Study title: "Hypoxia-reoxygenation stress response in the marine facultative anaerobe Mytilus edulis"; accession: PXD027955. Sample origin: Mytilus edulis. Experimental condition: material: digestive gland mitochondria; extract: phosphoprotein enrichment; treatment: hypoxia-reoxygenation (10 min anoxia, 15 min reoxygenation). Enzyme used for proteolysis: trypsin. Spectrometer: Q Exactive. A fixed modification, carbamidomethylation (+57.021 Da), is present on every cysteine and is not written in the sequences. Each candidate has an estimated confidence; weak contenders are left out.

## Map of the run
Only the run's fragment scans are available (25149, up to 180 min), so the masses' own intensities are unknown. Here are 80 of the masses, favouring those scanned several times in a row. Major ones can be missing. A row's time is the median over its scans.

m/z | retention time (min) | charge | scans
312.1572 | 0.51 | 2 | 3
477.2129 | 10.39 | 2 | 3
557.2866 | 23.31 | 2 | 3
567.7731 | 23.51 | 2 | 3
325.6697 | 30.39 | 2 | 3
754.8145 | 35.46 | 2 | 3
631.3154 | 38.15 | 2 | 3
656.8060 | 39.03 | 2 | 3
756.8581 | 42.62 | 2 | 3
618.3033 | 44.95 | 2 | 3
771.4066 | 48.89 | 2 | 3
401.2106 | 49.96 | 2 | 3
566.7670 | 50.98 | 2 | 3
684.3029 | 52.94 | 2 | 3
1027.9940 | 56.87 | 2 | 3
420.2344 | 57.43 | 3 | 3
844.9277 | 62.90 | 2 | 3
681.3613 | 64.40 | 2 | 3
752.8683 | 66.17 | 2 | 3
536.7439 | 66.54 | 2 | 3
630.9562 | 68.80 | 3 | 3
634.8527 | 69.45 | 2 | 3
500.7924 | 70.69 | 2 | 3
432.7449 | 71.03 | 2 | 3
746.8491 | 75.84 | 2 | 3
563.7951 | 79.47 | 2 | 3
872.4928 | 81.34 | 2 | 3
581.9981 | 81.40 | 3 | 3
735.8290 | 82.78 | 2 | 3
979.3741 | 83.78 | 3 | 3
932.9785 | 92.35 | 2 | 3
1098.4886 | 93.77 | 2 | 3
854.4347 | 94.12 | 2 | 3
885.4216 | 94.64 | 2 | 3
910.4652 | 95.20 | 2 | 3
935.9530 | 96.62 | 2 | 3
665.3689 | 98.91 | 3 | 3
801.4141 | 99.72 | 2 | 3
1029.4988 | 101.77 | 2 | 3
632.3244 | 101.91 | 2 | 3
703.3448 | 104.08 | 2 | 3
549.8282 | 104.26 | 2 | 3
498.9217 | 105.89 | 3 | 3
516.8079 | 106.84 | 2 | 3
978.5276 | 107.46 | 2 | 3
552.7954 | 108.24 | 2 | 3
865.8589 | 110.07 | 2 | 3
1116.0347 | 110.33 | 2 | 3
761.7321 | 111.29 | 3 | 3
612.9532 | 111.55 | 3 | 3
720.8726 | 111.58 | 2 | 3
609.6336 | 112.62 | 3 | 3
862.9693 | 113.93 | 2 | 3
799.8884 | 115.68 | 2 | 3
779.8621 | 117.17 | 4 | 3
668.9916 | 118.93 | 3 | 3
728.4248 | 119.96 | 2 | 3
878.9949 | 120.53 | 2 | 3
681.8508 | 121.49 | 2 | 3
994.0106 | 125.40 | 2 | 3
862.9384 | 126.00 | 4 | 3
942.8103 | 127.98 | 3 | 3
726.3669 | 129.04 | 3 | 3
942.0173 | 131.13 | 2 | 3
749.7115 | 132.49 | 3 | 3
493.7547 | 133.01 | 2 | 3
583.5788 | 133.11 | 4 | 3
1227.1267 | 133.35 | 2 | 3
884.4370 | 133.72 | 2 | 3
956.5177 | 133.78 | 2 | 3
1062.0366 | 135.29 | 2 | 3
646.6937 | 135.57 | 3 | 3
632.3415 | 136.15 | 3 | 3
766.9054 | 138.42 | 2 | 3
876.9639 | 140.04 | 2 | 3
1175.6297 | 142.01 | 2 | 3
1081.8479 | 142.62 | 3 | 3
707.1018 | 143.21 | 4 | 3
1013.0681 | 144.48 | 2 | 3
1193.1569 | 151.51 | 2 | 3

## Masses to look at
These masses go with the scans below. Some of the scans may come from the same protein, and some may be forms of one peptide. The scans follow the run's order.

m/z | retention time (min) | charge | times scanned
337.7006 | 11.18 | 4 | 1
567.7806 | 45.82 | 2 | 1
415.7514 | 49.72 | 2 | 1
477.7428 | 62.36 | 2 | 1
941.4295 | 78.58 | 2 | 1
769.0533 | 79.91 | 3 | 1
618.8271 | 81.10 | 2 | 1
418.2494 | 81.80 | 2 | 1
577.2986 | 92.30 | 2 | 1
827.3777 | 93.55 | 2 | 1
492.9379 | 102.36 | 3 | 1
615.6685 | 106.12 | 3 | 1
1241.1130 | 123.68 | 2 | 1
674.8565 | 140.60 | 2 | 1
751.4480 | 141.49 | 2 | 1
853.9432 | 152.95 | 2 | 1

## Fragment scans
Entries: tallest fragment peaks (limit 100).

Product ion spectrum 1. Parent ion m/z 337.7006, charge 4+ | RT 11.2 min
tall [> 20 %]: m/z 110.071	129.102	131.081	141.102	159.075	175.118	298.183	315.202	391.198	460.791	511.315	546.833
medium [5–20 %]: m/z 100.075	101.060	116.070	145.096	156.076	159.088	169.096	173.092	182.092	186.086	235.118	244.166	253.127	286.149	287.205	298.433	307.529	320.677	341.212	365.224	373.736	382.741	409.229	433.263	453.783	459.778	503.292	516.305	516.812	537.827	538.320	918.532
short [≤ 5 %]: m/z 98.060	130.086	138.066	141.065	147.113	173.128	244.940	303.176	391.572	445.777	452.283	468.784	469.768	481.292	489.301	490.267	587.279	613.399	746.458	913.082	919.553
Match: unknown

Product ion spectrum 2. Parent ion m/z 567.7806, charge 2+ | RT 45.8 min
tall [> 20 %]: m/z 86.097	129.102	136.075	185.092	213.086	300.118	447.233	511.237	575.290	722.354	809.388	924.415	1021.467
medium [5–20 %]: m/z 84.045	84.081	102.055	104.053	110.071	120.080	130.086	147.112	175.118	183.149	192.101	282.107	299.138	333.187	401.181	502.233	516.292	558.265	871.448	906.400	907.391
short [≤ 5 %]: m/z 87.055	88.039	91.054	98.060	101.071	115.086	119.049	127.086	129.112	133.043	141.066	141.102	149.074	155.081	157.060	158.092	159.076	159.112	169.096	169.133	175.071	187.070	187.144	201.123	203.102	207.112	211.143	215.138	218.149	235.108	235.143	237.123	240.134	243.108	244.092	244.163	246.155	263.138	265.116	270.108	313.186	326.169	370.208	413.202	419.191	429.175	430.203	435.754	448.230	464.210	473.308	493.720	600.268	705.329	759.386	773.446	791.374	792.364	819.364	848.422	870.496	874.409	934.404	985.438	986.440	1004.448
Match: IPDSFQNSAR
Confidence: firm, 99%
Source protein: DDAH (MEDL_20043, A0A8S3RFL5)
Fragment ions: immonium Q-NH3 (84.045) | immonium L/I (86.097) | immonium N (87.055) | immonium D (88.039) | immonium Q (101.071) | immonium F (120.080) | immonium R (129.112) | internal SA-H2O (141.066) | y1-NH3 (158.092) | internal SA (159.076) | y1 (175.118) | a2 (183.149) | internal PD-CO (185.092) | internal SF-CO (207.112) | b2 (211.143) | internal PD (213.086) | internal SF (235.108) | internal QN (243.108) | y2 (246.155) | internal PDS-H2O (282.107) | internal PDS (300.118) | b3 (326.169) | y3 (333.187) | b4 (413.202) | y4-NH3 (430.203) | y4 (447.233) | y9-H2O++ (502.233) | y9++ (511.237) | y5-NH3 (558.265) | y5 (575.290) | y6-NH3 (705.329) | y6 (722.354) | y7-H2O (791.374) | y7-NH3 (792.364) | y7 (809.388) | y8-H2O (906.400) | y8-NH3 (907.391) | y8 (924.415) | y9-NH3 (1004.448) | y9 (1021.467)

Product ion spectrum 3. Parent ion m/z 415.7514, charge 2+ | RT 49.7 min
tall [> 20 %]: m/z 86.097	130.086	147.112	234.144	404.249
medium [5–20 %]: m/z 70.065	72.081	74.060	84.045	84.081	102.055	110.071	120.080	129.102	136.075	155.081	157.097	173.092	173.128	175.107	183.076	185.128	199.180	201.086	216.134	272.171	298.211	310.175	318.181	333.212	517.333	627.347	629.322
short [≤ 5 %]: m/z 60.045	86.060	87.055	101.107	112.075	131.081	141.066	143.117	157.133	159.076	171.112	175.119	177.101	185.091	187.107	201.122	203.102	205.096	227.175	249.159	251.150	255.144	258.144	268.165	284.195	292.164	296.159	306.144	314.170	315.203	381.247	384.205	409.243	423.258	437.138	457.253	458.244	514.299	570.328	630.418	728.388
Match: EALLAVSK
Confidence: firm, 99%
Source protein: CAB39 (MEDL_61251, A0A8S3UV17)
Fragment ions: immonium S (60.045) | immonium V (72.081) | immonium E-H2O (84.045) | immonium K-NH3 (84.081) | immonium L/I (86.097) | immonium K (101.107) | a1 (102.055) | y1-H2O (129.102) | y1-NH3 (130.086) | internal AV-CO (143.117) | y1 (147.112) | internal AL-CO (157.133) | internal AV (171.112) | a2 (173.092) | b2-H2O (183.076) | internal AL (185.128) | internal VS (187.107) | internal LL-CO (199.180) | b2 (201.086) | y2-H2O (216.134) | internal LL (227.175) | y2 (234.144) | internal AVS (258.144) | internal LAV (284.195) | b3-H2O (296.159) | internal ALL (298.211) | b3 (314.170) | y3-H2O (315.203) | y3 (333.212) | y4 (404.249) | b4-H2O (409.243) | y5 (517.333) | y6 (630.418)

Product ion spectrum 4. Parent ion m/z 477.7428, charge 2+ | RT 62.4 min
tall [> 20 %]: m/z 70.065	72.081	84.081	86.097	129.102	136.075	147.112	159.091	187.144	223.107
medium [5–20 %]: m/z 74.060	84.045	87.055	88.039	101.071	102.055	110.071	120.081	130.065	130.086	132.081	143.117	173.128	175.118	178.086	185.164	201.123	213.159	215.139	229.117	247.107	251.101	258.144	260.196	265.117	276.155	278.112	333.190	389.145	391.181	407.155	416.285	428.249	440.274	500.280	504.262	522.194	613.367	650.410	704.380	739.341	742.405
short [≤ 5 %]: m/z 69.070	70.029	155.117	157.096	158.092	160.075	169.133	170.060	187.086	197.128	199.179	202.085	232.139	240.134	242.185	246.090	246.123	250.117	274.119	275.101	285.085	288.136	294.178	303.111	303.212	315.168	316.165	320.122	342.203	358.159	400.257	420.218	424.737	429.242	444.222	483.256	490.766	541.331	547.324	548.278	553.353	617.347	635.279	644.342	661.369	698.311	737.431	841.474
Match: SYSILDEK
Confidence: firm, 99%
Source protein: DDAH (MEDL_20043, A0A8S3RFL5)
Fragment ions: immonium E-H2O (84.045) | immonium K-NH3 (84.081) | immonium L/I (86.097) | immonium D (88.039) | immonium E (102.055) | y1-H2O (129.102) | y1-NH3 (130.086) | immonium Y (136.075) | y1 (147.112) | a2 (223.107) | b2 (251.101) | y2-H2O (258.144) | y2 (276.155) | b3-H2O (320.122) | internal ILD (342.203) | internal LDE (358.159) | y3 (391.181) | y4 (504.262) | y5 (617.347) | y6 (704.380)

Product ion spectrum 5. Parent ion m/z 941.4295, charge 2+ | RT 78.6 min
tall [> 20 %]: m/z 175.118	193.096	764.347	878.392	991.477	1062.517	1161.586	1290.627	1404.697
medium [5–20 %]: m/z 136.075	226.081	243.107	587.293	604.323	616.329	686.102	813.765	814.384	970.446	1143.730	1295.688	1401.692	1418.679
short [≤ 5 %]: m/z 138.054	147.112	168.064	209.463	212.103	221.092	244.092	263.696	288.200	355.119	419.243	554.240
Match: GYENQEVALNCGQMLR
Confidence: firm, 99%
Source protein: CAB39 (MEDL_61251, A0A8S3UV17)
Fragment ions: immonium Y (136.075) | y1 (175.118) | a2 (193.096) | b2 (221.092) | internal EN-H2O (226.081) | internal NQ (243.107) | internal EN (244.092) | y2 (288.200) | y3 (419.243) | y5-NH3 (587.293) | y5 (604.323) | y6 (764.347) | y7 (878.392) | y8 (991.477) | y9 (1062.517) | y10 (1161.586) | y11 (1290.627) | y12 (1418.679)

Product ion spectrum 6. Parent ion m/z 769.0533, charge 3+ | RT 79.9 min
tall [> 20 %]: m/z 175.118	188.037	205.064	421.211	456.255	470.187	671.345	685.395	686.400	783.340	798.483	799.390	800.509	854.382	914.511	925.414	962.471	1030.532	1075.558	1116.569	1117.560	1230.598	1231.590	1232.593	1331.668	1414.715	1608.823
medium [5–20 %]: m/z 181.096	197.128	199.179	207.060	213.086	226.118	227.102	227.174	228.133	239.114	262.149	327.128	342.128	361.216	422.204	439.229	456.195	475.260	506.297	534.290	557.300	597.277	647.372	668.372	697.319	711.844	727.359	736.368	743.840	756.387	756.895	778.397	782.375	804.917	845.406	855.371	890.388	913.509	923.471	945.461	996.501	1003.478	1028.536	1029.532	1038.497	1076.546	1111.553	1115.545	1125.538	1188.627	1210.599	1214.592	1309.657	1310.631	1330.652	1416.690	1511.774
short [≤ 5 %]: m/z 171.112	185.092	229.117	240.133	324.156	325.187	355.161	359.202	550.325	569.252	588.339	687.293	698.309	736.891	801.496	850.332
Match: VQPDEQPPPEIIYQNTPPSR
Confidence: firm, 99%
Source protein: CAV3 (MEDL_66556, A0A8S3VEB4)
Fragment ions: y1 (175.118) | b2 (228.133) | y2 (262.149) | internal PPE (324.156) | b3 (325.187) | internal PDE (342.128) | internal EQP (355.161) | y3 (359.202) | b4-H2O (422.204) | y4-NH3 (439.229) | y4 (456.255) | internal QPDE (470.187) | internal PPPEI (534.290) | y5 (557.300) | b5 (569.252) | internal PPPEII (647.372) | y6 (671.345) | b6 (697.319) | y13++ (756.387) | y13++ isotope (756.895) | y7-NH3 (782.375) | y7 (799.390) | y14++ (804.917) | y8 (962.471) | y9 (1075.558) | y10 (1188.627) | b11 (1230.598) | y12 (1414.715) | y13 (1511.774) | y14 (1608.823)

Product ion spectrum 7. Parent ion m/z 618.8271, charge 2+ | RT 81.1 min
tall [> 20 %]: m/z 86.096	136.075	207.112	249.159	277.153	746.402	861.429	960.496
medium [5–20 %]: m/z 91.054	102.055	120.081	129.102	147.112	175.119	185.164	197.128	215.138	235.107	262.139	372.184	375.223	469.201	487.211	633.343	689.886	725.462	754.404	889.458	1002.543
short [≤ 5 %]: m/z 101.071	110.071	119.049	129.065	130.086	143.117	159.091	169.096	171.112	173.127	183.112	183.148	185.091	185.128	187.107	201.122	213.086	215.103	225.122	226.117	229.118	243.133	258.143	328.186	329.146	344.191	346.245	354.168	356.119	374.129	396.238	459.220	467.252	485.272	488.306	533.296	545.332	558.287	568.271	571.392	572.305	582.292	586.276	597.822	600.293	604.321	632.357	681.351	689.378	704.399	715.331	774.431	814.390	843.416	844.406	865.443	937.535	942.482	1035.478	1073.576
Match: YLVDGGSGLIDK
Confidence: firm, 99%
Source protein: E1.1.1.30 (MEDL_3187, A0A8S3PUW0)
Fragment ions: immonium L/I (86.096) | y1-H2O (129.102) | y1-NH3 (130.086) | immonium Y (136.075) | internal GL-CO (143.117) | y1 (147.112) | internal GL (171.112) | internal VD-CO (187.107) | internal ID-CO (201.122) | internal VD (215.103) | internal ID (229.118) | a2 (249.159) | internal SGL (258.143) | y2 (262.139) | b2 (277.153) | internal LVD (328.186) | internal VDGG (329.146) | y3 (375.223) | y4 (488.306) | y5 (545.332) | y6 (632.357) | y7 (689.378) | y8 (746.402) | y9-H2O (843.416) | y9 (861.429) | y10-H2O (942.482) | y10 (960.496) | y11 (1073.576)

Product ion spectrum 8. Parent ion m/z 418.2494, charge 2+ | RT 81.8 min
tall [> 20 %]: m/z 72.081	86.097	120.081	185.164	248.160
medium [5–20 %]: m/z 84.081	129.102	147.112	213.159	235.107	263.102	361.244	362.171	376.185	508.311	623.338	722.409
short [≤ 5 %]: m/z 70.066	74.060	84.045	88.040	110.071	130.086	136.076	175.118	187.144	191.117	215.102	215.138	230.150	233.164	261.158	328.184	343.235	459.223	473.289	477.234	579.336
Match: LVDFLTK
Confidence: firm, 99%
Source protein: CAB39 (MEDL_61251, A0A8S3UV17)
Fragment ions: immonium V (72.081) | immonium T (74.060) | immonium K-NH3 (84.081) | immonium L/I (86.097) | immonium D (88.040) | immonium F (120.081) | y1-H2O (129.102) | y1-NH3 (130.086) | y1 (147.112) | a2 (185.164) | internal LT-CO (187.144) | b2 (213.159) | internal VD (215.102) | internal LT (215.138) | y2-H2O (230.150) | internal FL-CO (233.164) | internal DF-CO (235.107) | y2 (248.160) | internal FL (261.158) | internal DF (263.102) | b3 (328.184) | y3-H2O (343.235) | y3 (361.244) | internal VDF (362.171) | internal DFL (376.185) | internal DFLT (477.234) | y4 (508.311) | y5 (623.338) | y6 (722.409)

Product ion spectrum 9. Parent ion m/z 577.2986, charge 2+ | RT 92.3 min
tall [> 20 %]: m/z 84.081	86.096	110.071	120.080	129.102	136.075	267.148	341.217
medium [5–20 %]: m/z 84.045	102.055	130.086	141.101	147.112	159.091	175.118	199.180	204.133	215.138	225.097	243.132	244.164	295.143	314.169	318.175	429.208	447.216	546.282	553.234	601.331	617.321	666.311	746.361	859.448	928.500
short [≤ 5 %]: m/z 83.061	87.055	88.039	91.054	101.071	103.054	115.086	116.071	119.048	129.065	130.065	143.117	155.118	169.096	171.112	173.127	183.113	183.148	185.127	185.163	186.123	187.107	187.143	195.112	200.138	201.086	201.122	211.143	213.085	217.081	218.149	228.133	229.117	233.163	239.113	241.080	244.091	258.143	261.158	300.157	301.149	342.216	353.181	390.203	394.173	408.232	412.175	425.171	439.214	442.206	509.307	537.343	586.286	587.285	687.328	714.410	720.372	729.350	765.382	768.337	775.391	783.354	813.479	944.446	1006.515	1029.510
Match: FFLEAVENGK
Confidence: firm, 99%
Source protein: C3H1-type domain-containing protein (MEDL_53435, A0A8S3UF54)
Fragment ions: immonium E-H2O (84.045) | immonium K-NH3 (84.081) | immonium L/I (86.096) | immonium N (87.055) | immonium E (102.055) | immonium F (120.080) | y1-H2O (129.102) | y1-NH3 (130.086) | internal AV-CO (143.117) | y1 (147.112) | internal AV (171.112) | y2-H2O (186.123) | y2-NH3 (187.107) | internal EA (201.086) | internal VE-CO (201.122) | y2 (204.133) | internal LE-CO (215.138) | internal VE (229.117) | internal FL-CO (233.163) | internal LE (243.132) | internal EN (244.091) | internal FL (261.158) | a2 (267.148) | b2 (295.143) | y6-H2O++ (300.157) | y3-NH3 (301.149) | internal LEA (314.169) | y3 (318.175) | internal FLE (390.203) | y4-H2O (429.208) | y4 (447.216) | y5 (546.282) | y6 (617.321) | y7 (746.361) | y8 (859.448) | y9 (1006.515)

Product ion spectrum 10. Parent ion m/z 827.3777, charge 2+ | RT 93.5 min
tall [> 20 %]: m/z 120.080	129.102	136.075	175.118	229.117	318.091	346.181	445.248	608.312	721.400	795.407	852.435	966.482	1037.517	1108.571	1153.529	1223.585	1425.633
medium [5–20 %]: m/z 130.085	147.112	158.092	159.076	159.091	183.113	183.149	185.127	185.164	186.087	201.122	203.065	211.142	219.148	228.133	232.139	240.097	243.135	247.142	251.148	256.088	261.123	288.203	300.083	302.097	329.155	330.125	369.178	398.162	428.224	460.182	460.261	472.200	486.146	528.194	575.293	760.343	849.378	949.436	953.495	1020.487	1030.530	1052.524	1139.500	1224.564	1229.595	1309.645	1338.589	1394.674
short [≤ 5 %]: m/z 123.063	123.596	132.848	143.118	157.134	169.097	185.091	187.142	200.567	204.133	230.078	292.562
Match: LDSDDAANMLYVNGR
Confidence: firm, 99%
Source protein: DDAH (MEDL_20043, A0A8S3RFL5)
Fragment ions: immonium Y (136.075) | y1-NH3 (158.092) | y1 (175.118) | internal AN (186.087) | a2 (201.122) | internal DS (203.065) | b2 (229.117) | y2 (232.139) | internal DSD-H2O (300.083) | internal DDA (302.097) | internal DSD (318.091) | y3-NH3 (329.155) | y3 (346.181) | y4-NH3 (428.224) | y4 (445.248) | b5-H2O (528.194) | y5 (608.312) | y6 (721.400) | y7 (852.435) | y8 (966.482) | y9-NH3 (1020.487) | y9 (1037.517) | y11 (1223.585) | y12 (1338.589) | y13 (1425.633)

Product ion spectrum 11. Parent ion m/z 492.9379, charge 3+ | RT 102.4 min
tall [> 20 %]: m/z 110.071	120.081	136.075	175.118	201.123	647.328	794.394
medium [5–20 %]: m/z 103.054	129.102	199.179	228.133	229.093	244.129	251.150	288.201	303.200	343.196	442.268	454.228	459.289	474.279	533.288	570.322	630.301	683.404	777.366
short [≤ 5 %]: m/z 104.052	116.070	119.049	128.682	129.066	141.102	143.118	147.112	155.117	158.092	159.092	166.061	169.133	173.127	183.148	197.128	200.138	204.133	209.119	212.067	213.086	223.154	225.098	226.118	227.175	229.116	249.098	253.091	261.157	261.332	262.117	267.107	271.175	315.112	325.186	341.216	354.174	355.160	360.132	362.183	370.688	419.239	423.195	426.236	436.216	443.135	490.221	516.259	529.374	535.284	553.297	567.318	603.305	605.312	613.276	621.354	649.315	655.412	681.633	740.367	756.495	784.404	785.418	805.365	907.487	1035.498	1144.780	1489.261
Match: KDVVQIFNNMLR
Confidence: firm, 99%
Source protein: CAB39 (MEDL_61251, A0A8S3UV17)
Fragment ions: immonium M (104.052) | immonium F (120.081) | y1-NH3 (158.092) | y1 (175.118) | internal VQ-CO (200.138) | b2-H2O (226.118) | internal VQ (228.133) | internal NN (229.093) | b2 (244.129) | internal IF (261.157) | internal FN (262.117) | y2-NH3 (271.175) | y2 (288.201) | b3-H2O (325.186) | internal VQI (341.216) | b3 (343.196) | internal NNM (360.132) | y3 (419.239) | b4 (442.268) | y4-NH3 (516.259) | y4 (533.288) | b5-NH3 (553.297) | b5 (570.322) | y5-NH3 (630.301) | y5 (647.328) | a6 (655.412) | b6 (683.404) | y6-NH3 (777.366) | y6 (794.394) | y7 (907.487)

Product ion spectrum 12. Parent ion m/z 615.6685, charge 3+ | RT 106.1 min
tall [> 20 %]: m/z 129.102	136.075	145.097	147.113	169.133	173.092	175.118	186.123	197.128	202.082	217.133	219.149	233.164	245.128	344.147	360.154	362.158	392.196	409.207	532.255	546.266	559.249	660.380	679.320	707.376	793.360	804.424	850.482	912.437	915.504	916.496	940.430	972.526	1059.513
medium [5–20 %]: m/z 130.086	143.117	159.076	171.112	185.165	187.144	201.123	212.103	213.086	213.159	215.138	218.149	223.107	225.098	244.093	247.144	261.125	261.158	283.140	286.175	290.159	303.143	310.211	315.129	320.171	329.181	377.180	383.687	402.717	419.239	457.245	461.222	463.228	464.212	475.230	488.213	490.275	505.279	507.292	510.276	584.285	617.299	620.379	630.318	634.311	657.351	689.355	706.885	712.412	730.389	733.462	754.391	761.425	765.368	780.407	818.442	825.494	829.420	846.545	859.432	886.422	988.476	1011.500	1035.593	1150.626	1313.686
Match: TAIFVYDGKPFFIQAK
Confidence: firm, 99%
Source protein: CUB domain-containing protein (MEDL_35329, A0A8S3SPM3)
Fragment ions: y1-H2O (129.102) | y1-NH3 (130.086) | immonium Y (136.075) | a2 (145.097) | y1 (147.113) | b2 (173.092) | y2-NH3 (201.123) | y2 (218.149) | b3 (286.175) | y3-NH3 (329.181) | y11++ (657.351) | y12++ (706.885) | y13++ (780.407) | y7 (850.482) | y9 (1035.593) | y10 (1150.626) | y11 (1313.686)

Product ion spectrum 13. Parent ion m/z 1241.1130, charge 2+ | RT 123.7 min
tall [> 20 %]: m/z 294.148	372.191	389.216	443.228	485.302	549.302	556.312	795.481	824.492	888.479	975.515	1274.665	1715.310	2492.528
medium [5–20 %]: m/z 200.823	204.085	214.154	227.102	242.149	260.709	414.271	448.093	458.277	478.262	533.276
Match: none found

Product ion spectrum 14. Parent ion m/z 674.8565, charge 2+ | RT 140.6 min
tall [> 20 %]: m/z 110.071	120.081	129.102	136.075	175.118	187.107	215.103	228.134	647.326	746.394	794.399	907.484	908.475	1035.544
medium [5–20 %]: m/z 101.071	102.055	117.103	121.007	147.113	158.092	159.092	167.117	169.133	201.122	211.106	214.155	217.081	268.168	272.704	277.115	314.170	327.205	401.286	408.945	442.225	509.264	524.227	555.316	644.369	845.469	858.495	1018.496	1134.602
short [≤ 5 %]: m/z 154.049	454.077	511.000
Against scan 11, the neutral mass is about 128.09 Da lighter. The peaks in common include that scan's y1, y5, y6 and y7. Moved by the same mass: that scan's b3 to 215.103 (b2 here), b4 to 314.170 (b3 here), b5 to 442.225 (b4 here), b6 to 555.316 (b5 here).
Match: DVVQIFNNMLR
Confidence: firm, 99%
Source protein: CAB39 (MEDL_61251, A0A8S3UV17)
Fragment ions: immonium Q (101.071) | immonium F (120.081) | y1-NH3 (158.092) | y1 (175.118) | a2 (187.107) | b2 (215.103) | internal VQ (228.134) | b3 (314.170) | internal VVQ (327.205) | b4 (442.225) | b5 (555.316) | y5 (647.326) | y6 (794.399) | y7 (907.484) | y8-NH3 (1018.496) | y8 (1035.544) | y9 (1134.602)

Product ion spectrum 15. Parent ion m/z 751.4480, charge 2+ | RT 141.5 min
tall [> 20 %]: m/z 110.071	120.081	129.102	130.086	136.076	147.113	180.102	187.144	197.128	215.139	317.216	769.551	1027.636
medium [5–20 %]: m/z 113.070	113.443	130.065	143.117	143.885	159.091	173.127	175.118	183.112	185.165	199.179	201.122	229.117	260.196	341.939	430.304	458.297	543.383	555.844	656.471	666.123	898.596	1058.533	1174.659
Match: LTLM(+15.99)EEILLLGLK
Confidence: firm, 99%
Source protein: GOLPH3 (MEDL_38802, A0A8S3SVT6)
Fragment ions: y1-H2O (129.102) | y1-NH3 (130.086) | y1 (147.113) | a2 (187.144) | b2-H2O (197.128) | b2 (215.139) | y2 (260.196) | y3 (317.216) | y4 (430.304) | y5 (543.383) | y6 (656.471) | y7 (769.551) | y8 (898.596) | y9 (1027.636) | y10 (1174.659)

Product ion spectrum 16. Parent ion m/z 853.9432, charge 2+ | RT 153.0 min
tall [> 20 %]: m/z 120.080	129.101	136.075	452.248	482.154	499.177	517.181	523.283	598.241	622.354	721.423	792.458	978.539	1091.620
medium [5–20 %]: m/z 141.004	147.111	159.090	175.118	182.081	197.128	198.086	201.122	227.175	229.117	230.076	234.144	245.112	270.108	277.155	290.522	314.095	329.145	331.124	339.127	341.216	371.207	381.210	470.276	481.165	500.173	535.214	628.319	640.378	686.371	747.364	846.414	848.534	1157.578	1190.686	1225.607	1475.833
Match: EGTNDVLWAVVAAFSK
Confidence: firm, 99%
Source protein: GOLPH3 (MEDL_38802, A0A8S3SVT6)
Fragment ions: immonium F (120.080) | y1-H2O (129.101) | y1 (147.111) | immonium W (159.090) | internal ND (230.076) | y2 (234.144) | b3-H2O (270.108) | internal NDV (329.145) | internal TND (331.124) | internal AVVA (341.216) | internal LWA (371.207) | y3 (381.210) | y4 (452.248) | internal VLWA (470.276) | b5-H2O (499.177) | b5 (517.181) | y5 (523.283) | b6-H2O (598.241) | y6 (622.354) | y7 (721.423) | y8 (792.458) | y9 (978.539) | y10 (1091.620) | y11 (1190.686)

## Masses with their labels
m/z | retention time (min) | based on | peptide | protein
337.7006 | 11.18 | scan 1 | unassigned | -
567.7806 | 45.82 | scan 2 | IPDSFQNSAR | DDAH (A0A8S3RFL5)
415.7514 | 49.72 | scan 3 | EALLAVSK | CAB39 (A0A8S3UV17)
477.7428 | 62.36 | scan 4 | SYSILDEK | DDAH (A0A8S3RFL5)
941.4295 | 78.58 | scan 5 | GYENQEVALNCGQMLR | CAB39 (A0A8S3UV17)
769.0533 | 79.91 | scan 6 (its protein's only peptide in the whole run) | VQPDEQPPPEIIYQNTPPSR | CAV3 (A0A8S3VEB4) (rests on one peptide)
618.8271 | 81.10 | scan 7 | YLVDGGSGLIDK | E1.1.1.30 (A0A8S3PUW0)
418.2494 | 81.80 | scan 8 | LVDFLTK | CAB39 (A0A8S3UV17)
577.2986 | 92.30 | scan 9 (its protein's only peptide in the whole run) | FFLEAVENGK | C3H1-type domain-containing protein (A0A8S3UF54) (rests on one peptide)
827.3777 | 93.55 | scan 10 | LDSDDAANMLYVNGR | DDAH (A0A8S3RFL5)
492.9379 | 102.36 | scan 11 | KDVVQIFNNMLR | CAB39 (A0A8S3UV17)
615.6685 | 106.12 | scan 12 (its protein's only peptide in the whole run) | TAIFVYDGKPFFIQAK | CUB domain-containing protein (A0A8S3SPM3) (rests on one peptide)
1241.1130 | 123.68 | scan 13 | unassigned | -
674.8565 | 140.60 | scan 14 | DVVQIFNNMLR | CAB39 (A0A8S3UV17)
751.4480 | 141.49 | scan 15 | LTLM(+15.99)EEILLLGLK | GOLPH3 (A0A8S3SVT6)
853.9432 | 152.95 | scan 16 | EGTNDVLWAVVAAFSK | GOLPH3 (A0A8S3SVT6)

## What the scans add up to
- Scans 2, 4 and 10: 3 peptides of DDAH (MEDL_20043, A0A8S3RFL5). These scans cover residues 20-29, 215-229 and 242-249 of its 303 residues.
- Scans 3, 5, 8, 11 and 14: 5 peptides of CAB39 (MEDL_61251, A0A8S3UV17). These scans cover residues 20-27, 95-106, 132-147 and 301-307 of its 338 residues.
- Scans 15 and 16: 2 peptides of GOLPH3 (MEDL_38802, A0A8S3SVT6). These scans cover residues 48-60 and 271-286 of its 286 residues.